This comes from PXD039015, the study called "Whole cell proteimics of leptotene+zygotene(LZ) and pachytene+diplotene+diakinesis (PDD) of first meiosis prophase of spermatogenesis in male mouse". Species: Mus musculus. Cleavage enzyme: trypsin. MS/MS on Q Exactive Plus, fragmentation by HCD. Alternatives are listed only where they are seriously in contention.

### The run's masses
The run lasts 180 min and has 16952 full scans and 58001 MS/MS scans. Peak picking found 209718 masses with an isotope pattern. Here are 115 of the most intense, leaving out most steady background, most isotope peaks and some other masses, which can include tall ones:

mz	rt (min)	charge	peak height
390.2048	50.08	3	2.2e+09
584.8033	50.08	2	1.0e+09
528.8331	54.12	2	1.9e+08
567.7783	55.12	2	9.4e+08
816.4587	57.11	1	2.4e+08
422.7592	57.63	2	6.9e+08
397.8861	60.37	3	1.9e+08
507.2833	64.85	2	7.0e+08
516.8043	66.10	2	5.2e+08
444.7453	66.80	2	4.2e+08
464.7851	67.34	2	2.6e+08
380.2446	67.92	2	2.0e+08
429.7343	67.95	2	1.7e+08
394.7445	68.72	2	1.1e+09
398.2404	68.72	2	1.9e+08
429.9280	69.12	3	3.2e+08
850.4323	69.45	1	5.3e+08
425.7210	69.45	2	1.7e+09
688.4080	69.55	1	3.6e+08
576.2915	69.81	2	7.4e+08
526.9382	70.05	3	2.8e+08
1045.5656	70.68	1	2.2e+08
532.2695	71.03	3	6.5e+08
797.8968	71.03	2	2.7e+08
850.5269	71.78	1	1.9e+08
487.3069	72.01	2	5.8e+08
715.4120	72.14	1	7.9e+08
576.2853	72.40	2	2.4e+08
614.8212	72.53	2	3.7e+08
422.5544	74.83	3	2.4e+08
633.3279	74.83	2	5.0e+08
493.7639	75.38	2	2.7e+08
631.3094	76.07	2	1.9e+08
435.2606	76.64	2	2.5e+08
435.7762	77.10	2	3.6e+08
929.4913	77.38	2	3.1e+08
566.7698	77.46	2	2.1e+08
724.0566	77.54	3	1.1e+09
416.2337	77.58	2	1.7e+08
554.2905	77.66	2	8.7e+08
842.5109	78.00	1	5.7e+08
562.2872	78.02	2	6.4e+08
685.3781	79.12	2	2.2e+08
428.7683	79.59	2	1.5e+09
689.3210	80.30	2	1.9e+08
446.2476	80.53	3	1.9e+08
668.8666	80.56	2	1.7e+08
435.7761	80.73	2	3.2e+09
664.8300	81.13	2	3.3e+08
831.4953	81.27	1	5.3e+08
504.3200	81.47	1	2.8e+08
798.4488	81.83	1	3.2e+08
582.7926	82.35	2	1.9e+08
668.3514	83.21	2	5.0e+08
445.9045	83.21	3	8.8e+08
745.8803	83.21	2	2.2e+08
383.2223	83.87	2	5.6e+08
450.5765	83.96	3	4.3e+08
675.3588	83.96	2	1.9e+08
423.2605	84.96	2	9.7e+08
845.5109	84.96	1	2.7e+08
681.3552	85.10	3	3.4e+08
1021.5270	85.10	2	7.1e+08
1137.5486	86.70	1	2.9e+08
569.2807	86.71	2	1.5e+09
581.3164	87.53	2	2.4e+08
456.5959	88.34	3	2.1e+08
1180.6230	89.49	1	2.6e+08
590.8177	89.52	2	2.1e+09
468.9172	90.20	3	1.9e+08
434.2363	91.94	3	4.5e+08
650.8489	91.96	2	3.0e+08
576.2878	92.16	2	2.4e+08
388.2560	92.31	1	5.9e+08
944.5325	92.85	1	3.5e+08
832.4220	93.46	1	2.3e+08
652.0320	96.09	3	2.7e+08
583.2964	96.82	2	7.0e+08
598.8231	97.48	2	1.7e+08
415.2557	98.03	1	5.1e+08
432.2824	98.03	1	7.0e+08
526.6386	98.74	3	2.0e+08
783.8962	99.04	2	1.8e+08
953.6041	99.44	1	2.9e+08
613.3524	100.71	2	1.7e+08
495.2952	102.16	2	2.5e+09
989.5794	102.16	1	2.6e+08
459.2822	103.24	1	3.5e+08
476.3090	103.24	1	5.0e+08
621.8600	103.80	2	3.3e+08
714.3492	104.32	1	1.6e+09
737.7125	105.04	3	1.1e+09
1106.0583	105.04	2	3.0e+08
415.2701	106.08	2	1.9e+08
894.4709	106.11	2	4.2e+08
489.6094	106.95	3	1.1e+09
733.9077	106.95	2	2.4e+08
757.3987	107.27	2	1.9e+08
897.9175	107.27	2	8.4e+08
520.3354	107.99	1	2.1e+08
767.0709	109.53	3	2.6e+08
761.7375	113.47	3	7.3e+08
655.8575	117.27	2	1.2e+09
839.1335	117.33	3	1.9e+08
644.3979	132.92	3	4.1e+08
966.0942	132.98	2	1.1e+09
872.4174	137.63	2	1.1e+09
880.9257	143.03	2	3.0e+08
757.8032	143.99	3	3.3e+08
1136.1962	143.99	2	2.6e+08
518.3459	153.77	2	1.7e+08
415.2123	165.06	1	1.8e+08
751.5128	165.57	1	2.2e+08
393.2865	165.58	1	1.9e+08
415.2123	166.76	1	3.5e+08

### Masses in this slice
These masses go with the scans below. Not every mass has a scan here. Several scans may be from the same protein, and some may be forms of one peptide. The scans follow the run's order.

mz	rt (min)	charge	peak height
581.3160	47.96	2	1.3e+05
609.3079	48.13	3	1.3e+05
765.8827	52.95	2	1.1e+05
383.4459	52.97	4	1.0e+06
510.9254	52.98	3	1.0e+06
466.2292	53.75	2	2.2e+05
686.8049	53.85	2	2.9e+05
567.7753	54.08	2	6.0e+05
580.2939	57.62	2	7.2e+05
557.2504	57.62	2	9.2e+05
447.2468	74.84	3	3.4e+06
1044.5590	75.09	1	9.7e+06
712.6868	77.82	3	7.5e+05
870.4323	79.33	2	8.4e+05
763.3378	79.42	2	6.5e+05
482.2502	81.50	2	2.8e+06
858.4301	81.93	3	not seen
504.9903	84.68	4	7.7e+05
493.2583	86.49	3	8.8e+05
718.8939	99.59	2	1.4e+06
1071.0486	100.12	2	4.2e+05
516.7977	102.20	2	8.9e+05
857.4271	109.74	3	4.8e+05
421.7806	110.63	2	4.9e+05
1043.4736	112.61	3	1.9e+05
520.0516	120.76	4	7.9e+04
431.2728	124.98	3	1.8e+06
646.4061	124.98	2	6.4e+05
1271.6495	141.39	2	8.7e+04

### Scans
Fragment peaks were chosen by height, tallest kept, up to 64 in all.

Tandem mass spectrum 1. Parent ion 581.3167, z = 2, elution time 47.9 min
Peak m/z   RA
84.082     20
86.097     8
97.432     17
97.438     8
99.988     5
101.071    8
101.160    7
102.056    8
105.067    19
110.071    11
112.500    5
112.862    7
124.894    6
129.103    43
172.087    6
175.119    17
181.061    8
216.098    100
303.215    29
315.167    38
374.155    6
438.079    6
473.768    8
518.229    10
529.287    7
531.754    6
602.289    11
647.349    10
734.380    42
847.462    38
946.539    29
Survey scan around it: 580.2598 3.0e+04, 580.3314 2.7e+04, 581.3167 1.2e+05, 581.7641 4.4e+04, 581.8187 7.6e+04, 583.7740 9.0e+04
Peak assignments: y1 +R at 175.119, y2 +K at 303.215, y5 +QTD at 647.349, y6 +S at 734.380, y7 +L at 847.462, y8 +V at 946.539, y8++ at 473.768, b2 +SQ at 216.098, b3 +V at 315.167, y9-NH3++ at 529.287, imm(K-NH3) at 84.082, imm(L/I) at 86.097, imm(Q) at 101.071
Match: SQVLSQTDKR [0.99]

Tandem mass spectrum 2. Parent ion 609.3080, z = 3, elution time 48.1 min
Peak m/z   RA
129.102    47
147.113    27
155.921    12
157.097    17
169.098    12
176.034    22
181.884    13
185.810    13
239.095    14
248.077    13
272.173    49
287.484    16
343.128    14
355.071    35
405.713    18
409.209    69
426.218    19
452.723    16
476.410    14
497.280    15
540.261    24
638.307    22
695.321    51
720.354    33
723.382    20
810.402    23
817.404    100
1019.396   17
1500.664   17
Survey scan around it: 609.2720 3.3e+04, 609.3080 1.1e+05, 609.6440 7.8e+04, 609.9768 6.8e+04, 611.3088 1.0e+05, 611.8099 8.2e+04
Peak assignments: y1 +K at 147.113, y7 at 720.354, y8 +P at 817.404, y8++ at 409.209, b7 at 723.382, b8 +S at 810.402, b8++ at 405.713, y1-H2O at 129.102
Match: KPPTANNSQAPATNSEAK [0.90]

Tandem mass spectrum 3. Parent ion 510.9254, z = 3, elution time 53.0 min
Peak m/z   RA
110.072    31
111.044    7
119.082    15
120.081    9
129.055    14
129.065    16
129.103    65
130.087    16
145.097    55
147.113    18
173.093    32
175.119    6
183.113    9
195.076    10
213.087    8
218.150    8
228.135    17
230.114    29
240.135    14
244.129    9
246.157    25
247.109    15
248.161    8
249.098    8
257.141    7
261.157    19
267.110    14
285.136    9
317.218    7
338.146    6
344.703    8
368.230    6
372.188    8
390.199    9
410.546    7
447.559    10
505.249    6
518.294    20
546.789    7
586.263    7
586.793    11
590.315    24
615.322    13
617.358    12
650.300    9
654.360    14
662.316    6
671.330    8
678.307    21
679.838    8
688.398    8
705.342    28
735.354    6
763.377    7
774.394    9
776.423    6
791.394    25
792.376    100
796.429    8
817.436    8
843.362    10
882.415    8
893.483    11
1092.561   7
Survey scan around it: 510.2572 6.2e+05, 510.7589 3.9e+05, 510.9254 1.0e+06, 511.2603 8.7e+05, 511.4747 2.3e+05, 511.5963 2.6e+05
Peak assignments: y1 +K at 147.113, y2 +N at 261.157, y3 +E at 390.199, y4 +K at 518.294, y5 +V at 617.358, y6 +A at 688.398, y6++ at 344.703, y7 +E at 817.436, y9 +FQ at 1092.561, y9++ at 546.789, y10++ +H at 615.322, y10+++ at 410.546, y11++ +E at 679.838, b2 +TA at 173.093, b5 +EHF at 586.263, b7 +QE at 843.362, y1-H2O at 129.103, y1-NH3 at 130.087, y2-NH3 at 244.129, y3-H2O at 372.188, y11-NH3++ at 671.330, a2 at 145.097, prec-NH3+++ at 505.249, int AEH at 338.146, imm(H) at 110.072, imm(F) at 120.081
Match: TAEHFQEAVKENK [0.99]

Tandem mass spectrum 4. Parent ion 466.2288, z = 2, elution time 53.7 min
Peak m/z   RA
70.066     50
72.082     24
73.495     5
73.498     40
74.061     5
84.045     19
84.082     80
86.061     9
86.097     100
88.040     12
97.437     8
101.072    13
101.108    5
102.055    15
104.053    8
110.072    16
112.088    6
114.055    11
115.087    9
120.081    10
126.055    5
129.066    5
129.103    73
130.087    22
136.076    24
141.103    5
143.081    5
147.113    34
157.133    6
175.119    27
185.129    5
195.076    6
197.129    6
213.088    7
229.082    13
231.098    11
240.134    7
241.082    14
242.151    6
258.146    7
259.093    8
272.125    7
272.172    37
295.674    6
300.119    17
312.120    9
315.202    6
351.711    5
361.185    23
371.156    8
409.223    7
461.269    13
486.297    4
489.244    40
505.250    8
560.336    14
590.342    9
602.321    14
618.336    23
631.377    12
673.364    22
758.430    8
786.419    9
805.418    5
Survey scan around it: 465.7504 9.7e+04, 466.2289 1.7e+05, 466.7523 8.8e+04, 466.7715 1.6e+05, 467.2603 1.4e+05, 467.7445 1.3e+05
Peak assignments: y1 +R at 175.119, y3 +AD at 361.185, y4 +Q at 489.244, y5 +L at 602.321, y6 +A at 673.364, b2 +EE at 259.093, b2-H2O at 241.082, b3-H2O at 312.120, a1 at 102.055, a2 at 231.098, imm(E-H2O) at 84.045, imm(L/I) at 86.097, imm(D) at 88.040, imm(Q) at 101.072, imm(R-NH3) at 112.088
Match: EEALQADR [0.99]

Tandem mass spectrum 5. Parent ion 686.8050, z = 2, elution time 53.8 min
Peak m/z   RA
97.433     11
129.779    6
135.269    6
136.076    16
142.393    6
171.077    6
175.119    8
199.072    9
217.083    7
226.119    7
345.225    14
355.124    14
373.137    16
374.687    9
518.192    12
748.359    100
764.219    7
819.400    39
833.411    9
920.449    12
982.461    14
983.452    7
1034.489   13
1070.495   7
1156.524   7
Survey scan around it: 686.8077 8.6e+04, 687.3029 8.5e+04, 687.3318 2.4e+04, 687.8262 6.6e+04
Peak assignments: y1 +R at 175.119, y7 at 748.359, y7++ at 374.687, y8 +A at 819.400, y9 +Y at 982.461, y11 +SS at 1156.524, b2 +ES at 217.083, b2-H2O at 199.072, b4-H2O at 373.137, imm(Y) at 136.076
Match: ESSSYAPSNSTSR [0.90]

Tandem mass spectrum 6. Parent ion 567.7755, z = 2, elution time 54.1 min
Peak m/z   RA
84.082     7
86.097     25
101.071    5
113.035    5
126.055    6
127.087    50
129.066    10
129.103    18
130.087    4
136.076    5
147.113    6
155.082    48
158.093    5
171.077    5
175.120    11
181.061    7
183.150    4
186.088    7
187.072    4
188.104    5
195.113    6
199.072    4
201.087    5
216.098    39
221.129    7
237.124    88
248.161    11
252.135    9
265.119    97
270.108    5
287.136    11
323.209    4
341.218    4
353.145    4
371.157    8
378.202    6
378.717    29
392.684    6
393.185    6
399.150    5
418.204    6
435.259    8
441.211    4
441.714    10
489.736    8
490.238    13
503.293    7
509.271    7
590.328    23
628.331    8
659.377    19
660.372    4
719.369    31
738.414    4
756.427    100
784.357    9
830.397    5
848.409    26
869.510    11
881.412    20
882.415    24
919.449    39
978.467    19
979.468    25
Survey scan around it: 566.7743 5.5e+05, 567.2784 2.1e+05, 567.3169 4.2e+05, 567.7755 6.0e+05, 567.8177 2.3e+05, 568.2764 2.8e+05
Peak assignments: y1 +R at 175.120, y4 +SLQ at 503.293, y5 +S at 590.328, y6 +E at 719.369, y7 +E at 848.409, y8 +A at 919.449, b2 +TN at 216.098, b3 +A at 287.136, y1-NH3 at 158.093, y7-H2O at 830.397, b2-NH3 at 199.072, b3-NH3 at 270.108, b4-NH3 at 399.150, a2 at 188.104, imm(L/I) at 86.097, imm(Q) at 101.071
Match: TNAEESSLQR [0.99]
Another precursor seems to contribute: TYIPPKGETK (2+, m/z 567.32): y1 at 147.113, y2 at 248.161, b2 at 265.119, b3 at 378.202, y6 at 659.377, y7 at 756.427, y8 at 869.510

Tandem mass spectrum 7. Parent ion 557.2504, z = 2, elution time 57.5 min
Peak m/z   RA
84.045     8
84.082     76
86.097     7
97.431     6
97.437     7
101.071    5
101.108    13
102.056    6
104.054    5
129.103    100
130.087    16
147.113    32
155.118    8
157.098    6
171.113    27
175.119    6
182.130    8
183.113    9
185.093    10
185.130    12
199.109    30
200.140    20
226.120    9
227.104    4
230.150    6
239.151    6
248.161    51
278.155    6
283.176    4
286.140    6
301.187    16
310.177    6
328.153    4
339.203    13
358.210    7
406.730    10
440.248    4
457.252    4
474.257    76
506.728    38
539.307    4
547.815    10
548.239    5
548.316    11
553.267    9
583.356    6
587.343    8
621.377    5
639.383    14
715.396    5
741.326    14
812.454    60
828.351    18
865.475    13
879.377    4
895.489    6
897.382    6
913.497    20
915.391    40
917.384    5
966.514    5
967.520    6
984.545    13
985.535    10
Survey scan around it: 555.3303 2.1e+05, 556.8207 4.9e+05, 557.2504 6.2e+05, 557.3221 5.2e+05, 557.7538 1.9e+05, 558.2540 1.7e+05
Peak assignments: y1 +K at 147.113, y2 +M at 278.155, y5 +SST at 553.267, y7 +GM at 741.326, y8 +S at 828.351, y9 +S at 915.391, y10++ +P at 506.728, b2 +TP at 199.109, b3 +S at 286.140, y1-H2O at 129.103, y1-NH3 at 130.087, y9-H2O at 897.382, a2 at 171.113, prec-H2O++ at 548.239, imm(K-NH3) at 84.082, imm(K) at 101.108, imm(M) at 104.054
Match: TPSSGMSSTMK [0.99]
Another precursor seems to contribute: KATPQIPETK (2+, m/z 556.82): b2 at 200.140, y2 at 248.161, b3 at 301.187, y4 at 474.257, y5 at 587.343, b6 at 639.383, y6 at 715.396, y7 at 812.454, b8 at 865.475, y8 at 913.497

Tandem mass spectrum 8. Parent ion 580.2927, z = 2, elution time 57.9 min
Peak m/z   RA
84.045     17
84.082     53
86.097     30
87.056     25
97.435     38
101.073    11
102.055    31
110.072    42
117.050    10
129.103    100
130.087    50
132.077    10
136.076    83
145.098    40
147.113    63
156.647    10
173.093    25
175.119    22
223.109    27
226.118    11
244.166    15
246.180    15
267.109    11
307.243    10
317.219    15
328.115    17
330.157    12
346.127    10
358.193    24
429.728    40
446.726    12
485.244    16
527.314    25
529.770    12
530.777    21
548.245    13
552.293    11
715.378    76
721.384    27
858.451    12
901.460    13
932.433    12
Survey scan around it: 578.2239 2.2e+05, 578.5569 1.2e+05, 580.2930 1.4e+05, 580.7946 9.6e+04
Against scan 3, this peptide measures about 371.18 Da lighter. The peaks in common include that scan's b2 and y1. Shifted by that mass, divided by the ion's charge: that scan's y5 to 246.180 (y2 here), y6 to 317.219 (y3 here), y9 to 721.384 (y6 here), y10++ to 429.728 (y7++ here).
Peak assignments: y1 +K at 147.113, y2 +V at 246.180, y3 +A at 317.219, y6 +FQE at 721.384, y7 +H at 858.451, y7++ at 429.728, y9++ +AE at 529.770, b2 +TA at 173.093, y1-H2O at 129.103, y1-NH3 at 130.087, y8-H2O++ at 485.244, a2 at 145.098, imm(E-H2O) at 84.045, imm(K-NH3) at 84.082, imm(Q) at 101.073, imm(E) at 102.055, imm(H) at 110.072
Match: TAEHFQEAVK [0.99]

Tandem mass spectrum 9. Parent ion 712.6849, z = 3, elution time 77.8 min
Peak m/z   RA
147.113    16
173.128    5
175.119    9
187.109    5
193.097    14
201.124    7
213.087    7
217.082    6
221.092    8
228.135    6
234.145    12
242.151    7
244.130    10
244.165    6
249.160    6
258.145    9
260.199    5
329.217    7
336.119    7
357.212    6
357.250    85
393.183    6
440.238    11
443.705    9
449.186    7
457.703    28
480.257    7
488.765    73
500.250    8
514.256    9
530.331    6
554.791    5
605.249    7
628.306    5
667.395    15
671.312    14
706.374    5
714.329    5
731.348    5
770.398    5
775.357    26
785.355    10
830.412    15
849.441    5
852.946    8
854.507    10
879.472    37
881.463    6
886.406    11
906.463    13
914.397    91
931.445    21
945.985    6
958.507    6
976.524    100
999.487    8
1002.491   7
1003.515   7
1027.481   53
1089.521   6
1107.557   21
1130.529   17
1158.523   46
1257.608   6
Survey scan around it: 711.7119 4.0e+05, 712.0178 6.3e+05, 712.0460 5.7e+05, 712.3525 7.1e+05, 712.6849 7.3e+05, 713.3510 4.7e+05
Peak assignments: y1 +K at 147.113, y5 at 530.331, y6 +H at 667.395, y8 +PD at 879.472, y8++ at 440.238, y9 +P at 976.524, y9++ at 488.765, y10 +M at 1107.557, b6 at 671.312, b7 +N at 785.355, b7++ at 393.183, b8 +E at 914.397, b8++ at 457.703, b9 +I at 1027.481, b10 +M at 1158.523, y9-H2O at 958.507, b8-NH3++ at 449.186, a8 at 886.406, a9 at 999.487, a10 at 1130.529, int PD at 213.087, int LN at 228.135
Match: AANREENEIMPPDHLNGVK as its M+2 isotope [0.99]

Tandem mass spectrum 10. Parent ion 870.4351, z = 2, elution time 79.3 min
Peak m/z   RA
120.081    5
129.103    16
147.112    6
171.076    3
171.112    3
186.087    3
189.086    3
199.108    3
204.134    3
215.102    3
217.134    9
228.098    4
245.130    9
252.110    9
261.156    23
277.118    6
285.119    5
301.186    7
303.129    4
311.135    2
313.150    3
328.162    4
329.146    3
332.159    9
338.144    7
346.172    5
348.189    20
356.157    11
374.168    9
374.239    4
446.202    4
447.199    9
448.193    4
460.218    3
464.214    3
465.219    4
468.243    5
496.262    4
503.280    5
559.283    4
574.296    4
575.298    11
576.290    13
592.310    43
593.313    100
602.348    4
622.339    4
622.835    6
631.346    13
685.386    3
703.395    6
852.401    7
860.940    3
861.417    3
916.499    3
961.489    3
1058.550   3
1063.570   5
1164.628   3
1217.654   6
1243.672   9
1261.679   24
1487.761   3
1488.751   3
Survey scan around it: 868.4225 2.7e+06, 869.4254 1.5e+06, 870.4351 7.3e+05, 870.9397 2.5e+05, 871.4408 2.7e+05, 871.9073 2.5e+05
Peak assignments: y1 +K at 147.112, y2 +N at 261.156, y3 +L at 374.239, y4 +E at 503.280, y5 +V at 602.348, y1-H2O at 129.103, prec-H2O++ at 861.417, imm(F) at 120.081
Match: TEVQAM[Oxidation]VEFSVELNK [0.10]; HNSTLEN[Deamidated]QEIQAIGGK [0.10]; HNSTLENQEIQ[Deamidated]AIGGK [0.10]; HNSTLENQ[Deamidated]EIQAIGGK [0.10]

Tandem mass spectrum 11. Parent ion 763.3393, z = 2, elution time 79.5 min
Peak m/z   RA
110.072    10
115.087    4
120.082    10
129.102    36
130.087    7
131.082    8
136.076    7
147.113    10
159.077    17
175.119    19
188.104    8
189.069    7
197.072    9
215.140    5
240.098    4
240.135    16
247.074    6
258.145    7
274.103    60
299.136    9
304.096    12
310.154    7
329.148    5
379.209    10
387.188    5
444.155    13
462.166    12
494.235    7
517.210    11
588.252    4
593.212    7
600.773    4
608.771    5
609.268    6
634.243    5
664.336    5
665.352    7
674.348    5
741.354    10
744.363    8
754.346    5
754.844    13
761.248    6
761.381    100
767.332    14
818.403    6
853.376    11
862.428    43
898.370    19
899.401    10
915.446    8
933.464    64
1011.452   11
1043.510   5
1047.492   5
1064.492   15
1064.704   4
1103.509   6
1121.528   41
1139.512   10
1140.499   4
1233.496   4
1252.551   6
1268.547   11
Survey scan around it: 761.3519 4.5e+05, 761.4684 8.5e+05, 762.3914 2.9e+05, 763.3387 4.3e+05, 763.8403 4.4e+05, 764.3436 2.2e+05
Peak assignments: y1 +R at 175.119, y7 at 761.381, y8 +T at 862.428, y9 +A at 933.464, y11 +GM at 1121.528, b2 +SA at 159.077, b3 +D at 274.103, b5 +MG at 462.166, b6 +M at 593.212, y9-H2O at 915.446, y11-H2O at 1103.509, b5-H2O at 444.155, a2 at 131.082, int MG at 189.069, int DM at 247.074, int DMG at 304.096
Match: SADMGMATPSSSVER [0.99]

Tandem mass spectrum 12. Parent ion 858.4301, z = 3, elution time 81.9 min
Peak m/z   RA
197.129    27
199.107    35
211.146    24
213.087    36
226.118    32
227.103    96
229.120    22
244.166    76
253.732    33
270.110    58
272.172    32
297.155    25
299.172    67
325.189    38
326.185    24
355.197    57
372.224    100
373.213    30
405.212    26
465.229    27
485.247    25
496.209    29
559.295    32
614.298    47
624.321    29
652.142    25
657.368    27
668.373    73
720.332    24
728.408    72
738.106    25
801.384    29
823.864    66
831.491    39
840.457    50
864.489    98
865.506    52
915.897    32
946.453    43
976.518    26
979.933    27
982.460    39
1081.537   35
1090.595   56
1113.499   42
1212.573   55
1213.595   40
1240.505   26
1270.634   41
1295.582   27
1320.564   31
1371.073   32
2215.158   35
Peak assignments: no ion series assigned
Match: no peptide assigned

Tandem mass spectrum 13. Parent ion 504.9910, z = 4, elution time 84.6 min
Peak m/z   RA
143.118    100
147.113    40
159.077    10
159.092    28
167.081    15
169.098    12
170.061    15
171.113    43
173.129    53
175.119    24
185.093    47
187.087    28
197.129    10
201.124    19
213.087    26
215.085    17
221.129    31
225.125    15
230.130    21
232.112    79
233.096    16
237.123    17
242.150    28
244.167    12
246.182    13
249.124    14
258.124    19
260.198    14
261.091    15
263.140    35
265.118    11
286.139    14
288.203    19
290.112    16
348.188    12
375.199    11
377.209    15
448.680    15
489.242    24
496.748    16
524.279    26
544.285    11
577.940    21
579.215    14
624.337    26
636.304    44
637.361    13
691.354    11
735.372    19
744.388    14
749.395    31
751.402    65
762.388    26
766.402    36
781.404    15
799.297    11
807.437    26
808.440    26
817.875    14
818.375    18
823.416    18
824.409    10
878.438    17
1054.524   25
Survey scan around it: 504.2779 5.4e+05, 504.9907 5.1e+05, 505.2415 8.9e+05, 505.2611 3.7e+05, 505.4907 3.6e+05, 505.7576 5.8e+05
Peak assignments: y1 +K at 147.113, y2 +V at 246.182, y6 at 781.404, y8 +SW at 1054.524, y14++ at 817.875, y15+++ +P at 577.940, b2 +AV at 171.113, b3 +D at 286.139, a2 at 143.118, int PDGDGH at 579.215, imm(W) at 159.092, y14++ isotope at 818.375
Match: AVDPDGDGHVSWDEYKVK [0.90]

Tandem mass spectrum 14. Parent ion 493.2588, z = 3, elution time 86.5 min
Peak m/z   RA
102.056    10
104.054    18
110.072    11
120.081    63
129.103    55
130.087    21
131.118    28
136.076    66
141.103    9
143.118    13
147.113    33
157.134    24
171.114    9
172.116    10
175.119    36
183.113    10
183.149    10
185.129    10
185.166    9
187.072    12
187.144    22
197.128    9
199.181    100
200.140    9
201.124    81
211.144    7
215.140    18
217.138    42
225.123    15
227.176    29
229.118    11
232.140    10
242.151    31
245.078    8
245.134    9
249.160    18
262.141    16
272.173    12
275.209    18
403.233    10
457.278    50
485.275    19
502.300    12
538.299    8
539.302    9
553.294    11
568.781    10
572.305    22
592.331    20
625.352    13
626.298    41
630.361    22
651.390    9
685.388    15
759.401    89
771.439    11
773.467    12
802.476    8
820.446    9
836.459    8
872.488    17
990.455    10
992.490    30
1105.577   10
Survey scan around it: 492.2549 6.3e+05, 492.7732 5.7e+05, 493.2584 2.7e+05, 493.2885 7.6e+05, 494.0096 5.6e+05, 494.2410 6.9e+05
Peak assignments: y1 +K at 147.113, y2 +K at 275.209, y5 +TTD at 592.331, y7 +DL at 820.446, y9 +GD at 992.490, y10 +L at 1105.577, y10++ at 553.294, b2 +LQ at 242.151, y1-H2O at 129.103, y1-NH3 at 130.087, b2-NH3 at 225.123, imm(M) at 104.054
Match: LQMLGDDLTTDKK [0.99]

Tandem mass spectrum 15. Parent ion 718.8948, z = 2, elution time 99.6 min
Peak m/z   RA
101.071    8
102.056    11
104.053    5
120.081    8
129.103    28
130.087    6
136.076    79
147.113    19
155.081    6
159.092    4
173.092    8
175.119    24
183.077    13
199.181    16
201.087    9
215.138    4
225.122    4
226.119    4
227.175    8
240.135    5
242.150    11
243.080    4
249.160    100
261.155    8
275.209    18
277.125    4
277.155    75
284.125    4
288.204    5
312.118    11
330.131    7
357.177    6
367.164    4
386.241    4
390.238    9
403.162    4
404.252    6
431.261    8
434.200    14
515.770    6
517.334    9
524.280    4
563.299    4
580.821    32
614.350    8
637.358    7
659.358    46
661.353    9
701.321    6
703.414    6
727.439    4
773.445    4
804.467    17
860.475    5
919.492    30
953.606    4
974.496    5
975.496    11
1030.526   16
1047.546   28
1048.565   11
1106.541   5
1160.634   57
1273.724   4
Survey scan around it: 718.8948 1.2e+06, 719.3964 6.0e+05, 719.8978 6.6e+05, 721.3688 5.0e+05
Peak assignments: y1 +K at 147.113, y2 +K at 275.209, y3 +E at 404.252, y4 +L at 517.334, y5 +W at 703.414, y6 +T at 804.467, y7 +D at 919.492, y8 +Q at 1047.546, y8++ at 524.280, y9 +L at 1160.634, y9++ at 580.821, y10 +L at 1273.724, y10++ at 637.358, b2 +YL at 277.155, b3 +L at 390.238, y1-H2O at 129.103, y1-NH3 at 130.087, y3-H2O at 386.241, y8-NH3 at 1030.526, y8-NH3++ at 515.770, a2 at 249.160, int LL-CO at 199.181, int LL at 227.175, int LQ at 242.150, int LQD at 357.177, int DTW at 403.162, imm(Q) at 101.071, imm(E) at 102.056, imm(Y) at 136.076, imm(W) at 159.092
Match: YLLQDTWLEKK [0.99]
Another precursor seems to contribute: EAEMDSIPMGLNK (2+, m/z 717.83): b2 at 201.087, y2 at 261.155, b3 at 330.131, y4 at 431.261, y6 at 659.358, y9 at 974.496

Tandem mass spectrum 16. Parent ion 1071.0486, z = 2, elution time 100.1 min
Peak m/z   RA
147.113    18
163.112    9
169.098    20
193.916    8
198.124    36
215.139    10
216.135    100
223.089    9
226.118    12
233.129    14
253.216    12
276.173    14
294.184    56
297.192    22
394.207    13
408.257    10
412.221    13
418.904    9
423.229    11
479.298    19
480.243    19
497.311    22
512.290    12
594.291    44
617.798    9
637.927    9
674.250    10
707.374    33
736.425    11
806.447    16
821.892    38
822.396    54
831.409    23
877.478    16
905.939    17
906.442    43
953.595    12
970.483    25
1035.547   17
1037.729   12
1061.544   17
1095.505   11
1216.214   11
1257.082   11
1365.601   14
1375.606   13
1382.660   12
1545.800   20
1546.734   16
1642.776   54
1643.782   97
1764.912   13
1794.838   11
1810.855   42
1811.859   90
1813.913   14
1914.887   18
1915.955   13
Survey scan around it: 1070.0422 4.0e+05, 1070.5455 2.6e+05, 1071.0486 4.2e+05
Peak assignments: no ion series assigned
Match: none found

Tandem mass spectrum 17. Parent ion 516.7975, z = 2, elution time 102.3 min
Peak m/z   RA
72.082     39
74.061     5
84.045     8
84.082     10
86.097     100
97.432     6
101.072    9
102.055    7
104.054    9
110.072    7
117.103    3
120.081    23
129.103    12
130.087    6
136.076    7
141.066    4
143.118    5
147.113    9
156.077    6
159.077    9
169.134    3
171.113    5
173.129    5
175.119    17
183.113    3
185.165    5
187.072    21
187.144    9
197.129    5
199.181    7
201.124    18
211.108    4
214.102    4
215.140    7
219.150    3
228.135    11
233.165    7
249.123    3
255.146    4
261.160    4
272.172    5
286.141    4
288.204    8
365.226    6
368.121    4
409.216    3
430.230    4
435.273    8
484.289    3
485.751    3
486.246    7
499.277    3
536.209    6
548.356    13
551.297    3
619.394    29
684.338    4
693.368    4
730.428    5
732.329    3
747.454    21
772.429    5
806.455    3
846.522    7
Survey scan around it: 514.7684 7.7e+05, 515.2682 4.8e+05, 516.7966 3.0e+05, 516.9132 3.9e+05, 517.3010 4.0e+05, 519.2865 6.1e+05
Peak assignments: y1 +R at 175.119, y2 +L at 288.204, y3 +F at 435.273, y4 +L at 548.356, y5 +A at 619.394, y6 +Q at 747.454, y7 +V at 846.522, b2 +GE at 187.072, b3 +V at 286.141, y6-NH3 at 730.428, a2 at 159.077, int VQ at 228.135, int LF-CO at 233.165, int LF at 261.160, imm(V) at 72.082, imm(E-H2O) at 84.045, imm(L/I) at 86.097, imm(Q) at 101.072, imm(E) at 102.055, imm(F) at 120.081
Match: GEVQALFLR [0.99]

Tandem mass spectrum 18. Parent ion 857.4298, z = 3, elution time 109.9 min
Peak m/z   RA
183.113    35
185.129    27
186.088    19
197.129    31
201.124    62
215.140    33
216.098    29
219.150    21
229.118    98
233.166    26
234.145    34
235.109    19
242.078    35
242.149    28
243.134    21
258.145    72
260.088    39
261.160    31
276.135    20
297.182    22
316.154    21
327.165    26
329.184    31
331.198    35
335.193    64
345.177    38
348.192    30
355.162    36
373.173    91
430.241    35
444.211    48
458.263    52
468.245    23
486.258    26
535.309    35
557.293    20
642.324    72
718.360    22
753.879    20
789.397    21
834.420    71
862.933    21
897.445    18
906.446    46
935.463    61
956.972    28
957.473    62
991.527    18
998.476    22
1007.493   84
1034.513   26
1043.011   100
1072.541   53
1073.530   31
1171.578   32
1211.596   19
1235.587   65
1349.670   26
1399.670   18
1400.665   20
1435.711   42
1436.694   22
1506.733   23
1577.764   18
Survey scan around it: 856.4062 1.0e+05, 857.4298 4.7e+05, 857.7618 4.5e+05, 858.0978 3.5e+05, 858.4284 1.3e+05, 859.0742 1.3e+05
Peak assignments: y2 +SK at 234.145, y3 +T at 335.193, y5 +TV at 535.309, y8 +PSD at 834.420, y9 +T at 935.463, y9++ at 468.245, y10 +H at 1072.541, y11 +Y at 1235.587, y13 +SL at 1435.711, y13++ at 718.360, y14 +A at 1506.733, y14++ at 753.879, y15 +A at 1577.764, y15++ at 789.397, y16++ +F at 862.933, y17++ +S at 906.446, y18++ +T at 956.972, y19++ +T at 1007.493, y20++ +A at 1043.011, y23++ +SGL at 1171.578, b2 +LD at 229.118, b3 +S at 316.154, b4 +G at 373.173, b5 +L at 486.258, b6 +A at 557.293, y17-H2O++ at 897.445, y19-H2O++ at 998.476, y20-NH3++ at 1034.513, b4-H2O at 355.162, a2 at 201.124, a4 at 345.177, a5 at 458.263, int LA at 185.129, int SF at 235.109, int DSG-H2O at 242.078, int GLA at 242.149, int SGL at 258.145, int DSG at 260.088, int SGLA at 329.184, y18++ isotope at 957.473
Match: LDSGLATTSFAASLYHTPSDTVTSK [0.99]

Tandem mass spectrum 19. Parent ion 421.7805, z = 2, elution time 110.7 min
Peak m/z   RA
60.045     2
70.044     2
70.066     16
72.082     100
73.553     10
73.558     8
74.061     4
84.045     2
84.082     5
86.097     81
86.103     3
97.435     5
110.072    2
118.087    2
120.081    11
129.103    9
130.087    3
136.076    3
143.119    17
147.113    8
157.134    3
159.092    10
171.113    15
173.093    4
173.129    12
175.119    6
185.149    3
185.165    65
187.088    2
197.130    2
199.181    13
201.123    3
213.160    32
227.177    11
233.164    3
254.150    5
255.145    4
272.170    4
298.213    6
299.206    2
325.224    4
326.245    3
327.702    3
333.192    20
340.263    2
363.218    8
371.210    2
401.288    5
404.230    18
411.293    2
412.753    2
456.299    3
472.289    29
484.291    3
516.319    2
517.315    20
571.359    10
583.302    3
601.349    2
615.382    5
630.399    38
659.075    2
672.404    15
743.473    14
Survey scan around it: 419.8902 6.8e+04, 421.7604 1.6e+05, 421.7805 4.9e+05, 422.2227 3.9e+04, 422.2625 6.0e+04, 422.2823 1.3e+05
Peak assignments: y1 +K at 147.113, y2 +W at 333.192, y3 +A at 404.230, y4 +L at 517.315, y5 +L at 630.399, b2 +VL at 213.160, b3 +L at 326.245, y1-H2O at 129.103, y1-NH3 at 130.087, a2 at 185.165, int LL-CO at 199.181, int LL at 227.177, int LLA at 298.213, int LLL at 340.263, int LAW at 371.210, int LLAW at 484.291, imm(V) at 72.082, imm(K-NH3) at 84.082, imm(L/I) at 86.097, imm(W) at 159.092
Match: VLLLAWK [0.90]; VLIIAWK [0.10]
The sequence fits with Ile and with Leu.

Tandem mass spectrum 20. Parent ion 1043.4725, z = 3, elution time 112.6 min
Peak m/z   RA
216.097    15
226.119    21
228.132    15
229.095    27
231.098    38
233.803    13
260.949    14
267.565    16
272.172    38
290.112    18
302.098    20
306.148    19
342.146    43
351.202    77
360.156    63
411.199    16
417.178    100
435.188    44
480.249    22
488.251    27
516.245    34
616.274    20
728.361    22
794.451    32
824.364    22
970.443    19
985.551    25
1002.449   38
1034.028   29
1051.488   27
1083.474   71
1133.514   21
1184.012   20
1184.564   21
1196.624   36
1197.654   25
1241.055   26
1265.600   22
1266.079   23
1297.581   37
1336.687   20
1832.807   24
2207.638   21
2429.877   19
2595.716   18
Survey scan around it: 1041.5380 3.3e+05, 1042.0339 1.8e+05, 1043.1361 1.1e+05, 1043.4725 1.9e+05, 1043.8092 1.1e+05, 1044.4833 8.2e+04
Peak assignments: y3 +FGK at 351.202, y4 +E at 480.249, y6 +FT at 728.361, y16 at 1832.807, y19++ +YGI at 1083.474, y23++ at 1297.581, b2 +ET at 231.098, b4 +FG at 435.188, b3-H2O at 360.156, b4-H2O at 417.178, b5-H2O at 516.245, int NT at 216.097, int NN at 229.095, int TFG at 306.148
Match: ETFGVNNTVYGIDAM[Oxidation]NPSSRDDFTEFGK as its M+1 isotope [0.60]; ETFGVNNTVYGIDAM[Oxidation]N[Deamidated]PSSRDDFTEFGK [0.20]
The extra dalton could be deamidation or an isotope peak.

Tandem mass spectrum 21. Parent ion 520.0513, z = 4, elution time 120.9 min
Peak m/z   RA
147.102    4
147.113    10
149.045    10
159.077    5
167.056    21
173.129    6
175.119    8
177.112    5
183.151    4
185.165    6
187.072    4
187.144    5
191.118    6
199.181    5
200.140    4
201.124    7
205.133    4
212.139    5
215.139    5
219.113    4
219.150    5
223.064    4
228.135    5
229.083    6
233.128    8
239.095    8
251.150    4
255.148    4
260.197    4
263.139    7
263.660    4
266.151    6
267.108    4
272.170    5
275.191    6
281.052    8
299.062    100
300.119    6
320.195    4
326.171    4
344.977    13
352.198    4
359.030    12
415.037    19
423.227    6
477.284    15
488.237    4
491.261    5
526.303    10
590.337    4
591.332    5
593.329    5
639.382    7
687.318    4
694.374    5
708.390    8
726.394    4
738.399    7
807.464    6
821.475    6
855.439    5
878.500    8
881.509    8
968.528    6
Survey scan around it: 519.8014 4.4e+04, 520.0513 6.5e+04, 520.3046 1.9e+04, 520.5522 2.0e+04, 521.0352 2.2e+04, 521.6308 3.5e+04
Peak assignments: y1 +K at 147.113, y2 +I at 260.197, y4 +HE at 526.303, y5 +L at 639.382, y5++ at 320.195, y7 +EI at 881.509, b2 +VQ at 228.135, a2 at 200.140
Match: VQDAENKALLLEILHEIK as its M+1 isotope [0.65]

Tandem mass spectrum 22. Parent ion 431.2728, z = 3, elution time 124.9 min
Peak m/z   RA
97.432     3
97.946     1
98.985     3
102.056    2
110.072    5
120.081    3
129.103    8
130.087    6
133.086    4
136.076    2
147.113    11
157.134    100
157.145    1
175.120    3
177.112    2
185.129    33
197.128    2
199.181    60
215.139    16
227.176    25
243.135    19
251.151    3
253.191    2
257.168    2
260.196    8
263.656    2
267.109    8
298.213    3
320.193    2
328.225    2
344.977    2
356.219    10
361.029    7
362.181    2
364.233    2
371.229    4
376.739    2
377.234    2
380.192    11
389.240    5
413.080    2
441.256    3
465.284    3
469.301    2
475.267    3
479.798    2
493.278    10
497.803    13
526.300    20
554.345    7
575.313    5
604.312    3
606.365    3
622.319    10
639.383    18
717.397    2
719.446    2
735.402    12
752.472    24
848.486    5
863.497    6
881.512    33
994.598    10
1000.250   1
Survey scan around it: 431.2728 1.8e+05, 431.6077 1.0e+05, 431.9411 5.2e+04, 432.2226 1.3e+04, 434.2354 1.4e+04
Peak assignments: y1 +K at 147.113, y2 +I at 260.196, y3 +E at 389.240, y4 +H at 526.300, y4++ at 263.656, y5 +L at 639.383, y5++ at 320.193, y6 +I at 752.472, y6++ at 376.739, y7 +E at 881.512, y7++ at 441.256, y8 +L at 994.598, y8++ at 497.803, y9++ +L at 554.345, b2 +AL at 185.129, b3 +L at 298.213, y1-H2O at 129.103, y1-NH3 at 130.087, y3-H2O at 371.229, y7-H2O at 863.497, a2 at 157.134, int LL-CO at 199.181, int LE-CO at 215.139, int LL at 227.176, int LE at 243.135, int LH at 251.151, int HE at 267.109, int LLE at 356.219, int LHE-H2O at 362.181, int ILH at 364.233, int LHE at 380.192, int LLLE at 469.301, int EILH at 493.278, imm(E) at 102.056, imm(H) at 110.072
Match: ALLLEILHEIK [0.99]

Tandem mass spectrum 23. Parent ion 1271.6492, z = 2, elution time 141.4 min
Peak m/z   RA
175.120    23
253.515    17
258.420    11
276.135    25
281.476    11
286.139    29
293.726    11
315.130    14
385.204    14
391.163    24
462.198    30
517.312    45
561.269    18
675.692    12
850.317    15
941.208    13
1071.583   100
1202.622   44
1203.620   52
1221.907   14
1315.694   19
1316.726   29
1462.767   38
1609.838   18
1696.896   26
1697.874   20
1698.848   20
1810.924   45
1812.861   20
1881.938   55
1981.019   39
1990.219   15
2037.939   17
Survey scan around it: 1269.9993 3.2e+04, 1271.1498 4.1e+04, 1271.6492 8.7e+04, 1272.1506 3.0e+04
Peak assignments: y1 +R at 175.120, y5 at 517.312, y11 at 1071.583, y12 +M at 1202.622, y13 +I at 1315.694, y14 +F at 1462.767, y15 +F at 1609.838, y16 +S at 1696.896, y17 +N at 1810.924, y18 +A at 1881.938, y19 +V at 1981.019, b2 +FQ at 276.135, b3 +D at 391.163, b4 +A at 462.198, b5 +V at 561.269, int DAV at 286.139, int QDA at 315.130, y12 isotope at 1203.620
Match: FQDAVVANSFFIMPATVADATAVR as its M+1 isotope [0.99]

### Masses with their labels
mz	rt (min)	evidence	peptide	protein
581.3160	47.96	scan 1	SQVLSQTDKR	Ercc6
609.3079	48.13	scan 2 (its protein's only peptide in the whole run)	KPPTANNSQAPATNSEAK	Tlk1 (rests on one peptide)
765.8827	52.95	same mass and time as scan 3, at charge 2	TAEHFQEAVKENK	Sdf4
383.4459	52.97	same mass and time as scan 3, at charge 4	TAEHFQEAVKENK	Sdf4
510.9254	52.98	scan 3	TAEHFQEAVKENK	Sdf4
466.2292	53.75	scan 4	EEALQADR	Ubr4
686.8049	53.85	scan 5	ESSSYAPSNSTSR	Setx
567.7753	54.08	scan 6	TNAEESSLQR	Dcun1d3
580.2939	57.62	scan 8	TAEHFQEAVK	Sdf4
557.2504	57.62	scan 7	TPSSGMSSTMK	Ubr4
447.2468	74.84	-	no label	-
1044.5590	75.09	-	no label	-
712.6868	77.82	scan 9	AANREENEIMPPDHLNGVK as its M+2 isotope	Sdf4
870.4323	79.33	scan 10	TEVQAM[Oxidation]VEFSVELNK (only a guess)	-
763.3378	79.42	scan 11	SADMGMATPSSSVER	Setx
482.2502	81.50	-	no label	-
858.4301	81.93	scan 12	no label	-
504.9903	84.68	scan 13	AVDPDGDGHVSWDEYKVK	Sdf4
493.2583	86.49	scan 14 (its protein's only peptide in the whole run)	LQMLGDDLTTDKK	Rad17 (rests on one peptide)
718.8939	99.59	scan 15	YLLQDTWLEKK	Ero1a
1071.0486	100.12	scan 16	no label	-
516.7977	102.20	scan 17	GEVQALFLR	Pank4
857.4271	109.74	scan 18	LDSGLATTSFAASLYHTPSDTVTSK	Setx
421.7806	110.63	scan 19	VLLLAWK	Dcun1d3 (or a close relative)
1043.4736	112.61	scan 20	ETFGVNNTVYGIDAM[Oxidation]NPSSRDDFTEFGK as its M+1 isotope (uncertain)	Eif3j1 (or a close relative), if the peptide is right
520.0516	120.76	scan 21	VQDAENKALLLEILHEIK as its M+1 isotope (uncertain)	Ero1a, if the peptide is right
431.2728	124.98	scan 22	ALLLEILHEIK	Ero1a
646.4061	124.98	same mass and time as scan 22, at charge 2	ALLLEILHEIK	Ero1a
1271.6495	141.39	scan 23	FQDAVVANSFFIMPATVADATAVR as its M+1 isotope	Ubr4

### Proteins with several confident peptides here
- Scans 3, 8, 9 and 13: 4 peptides of 45 kDa calcium-binding protein (Sdf4, Q61112). These scans cover residues 47-65, 130-142 and 147-164 of its 361 residues.
- Scans 4, 7 and 23: 3 peptides of E3 ubiquitin-protein ligase UBR4 (Ubr4, A2AN08). These scans cover residues 273-296, 1730-1740 and 2390-2397 of its 5180 residues.
- Scans 5, 11 and 18: 3 peptides of Probable helicase senataxin (Setx, A2AKX3). These scans cover residues 714-726, 1189-1203 and 2471-2495 of its 2646 residues.
- Scans 6 and 19: 2 peptides of DCN1-like protein 3 (Dcun1d3, Q8K0V2). These scans cover residues 81-90 and 127-133 of its 304 residues. 1 of the peptides could also come from a close relative.
- Scans 15 and 22: 2 peptides of ERO1-like protein alpha (Ero1a, Q8R180). These scans cover residues 262-272 and 338-348 of its 464 residues. Scan 21 may belong here too.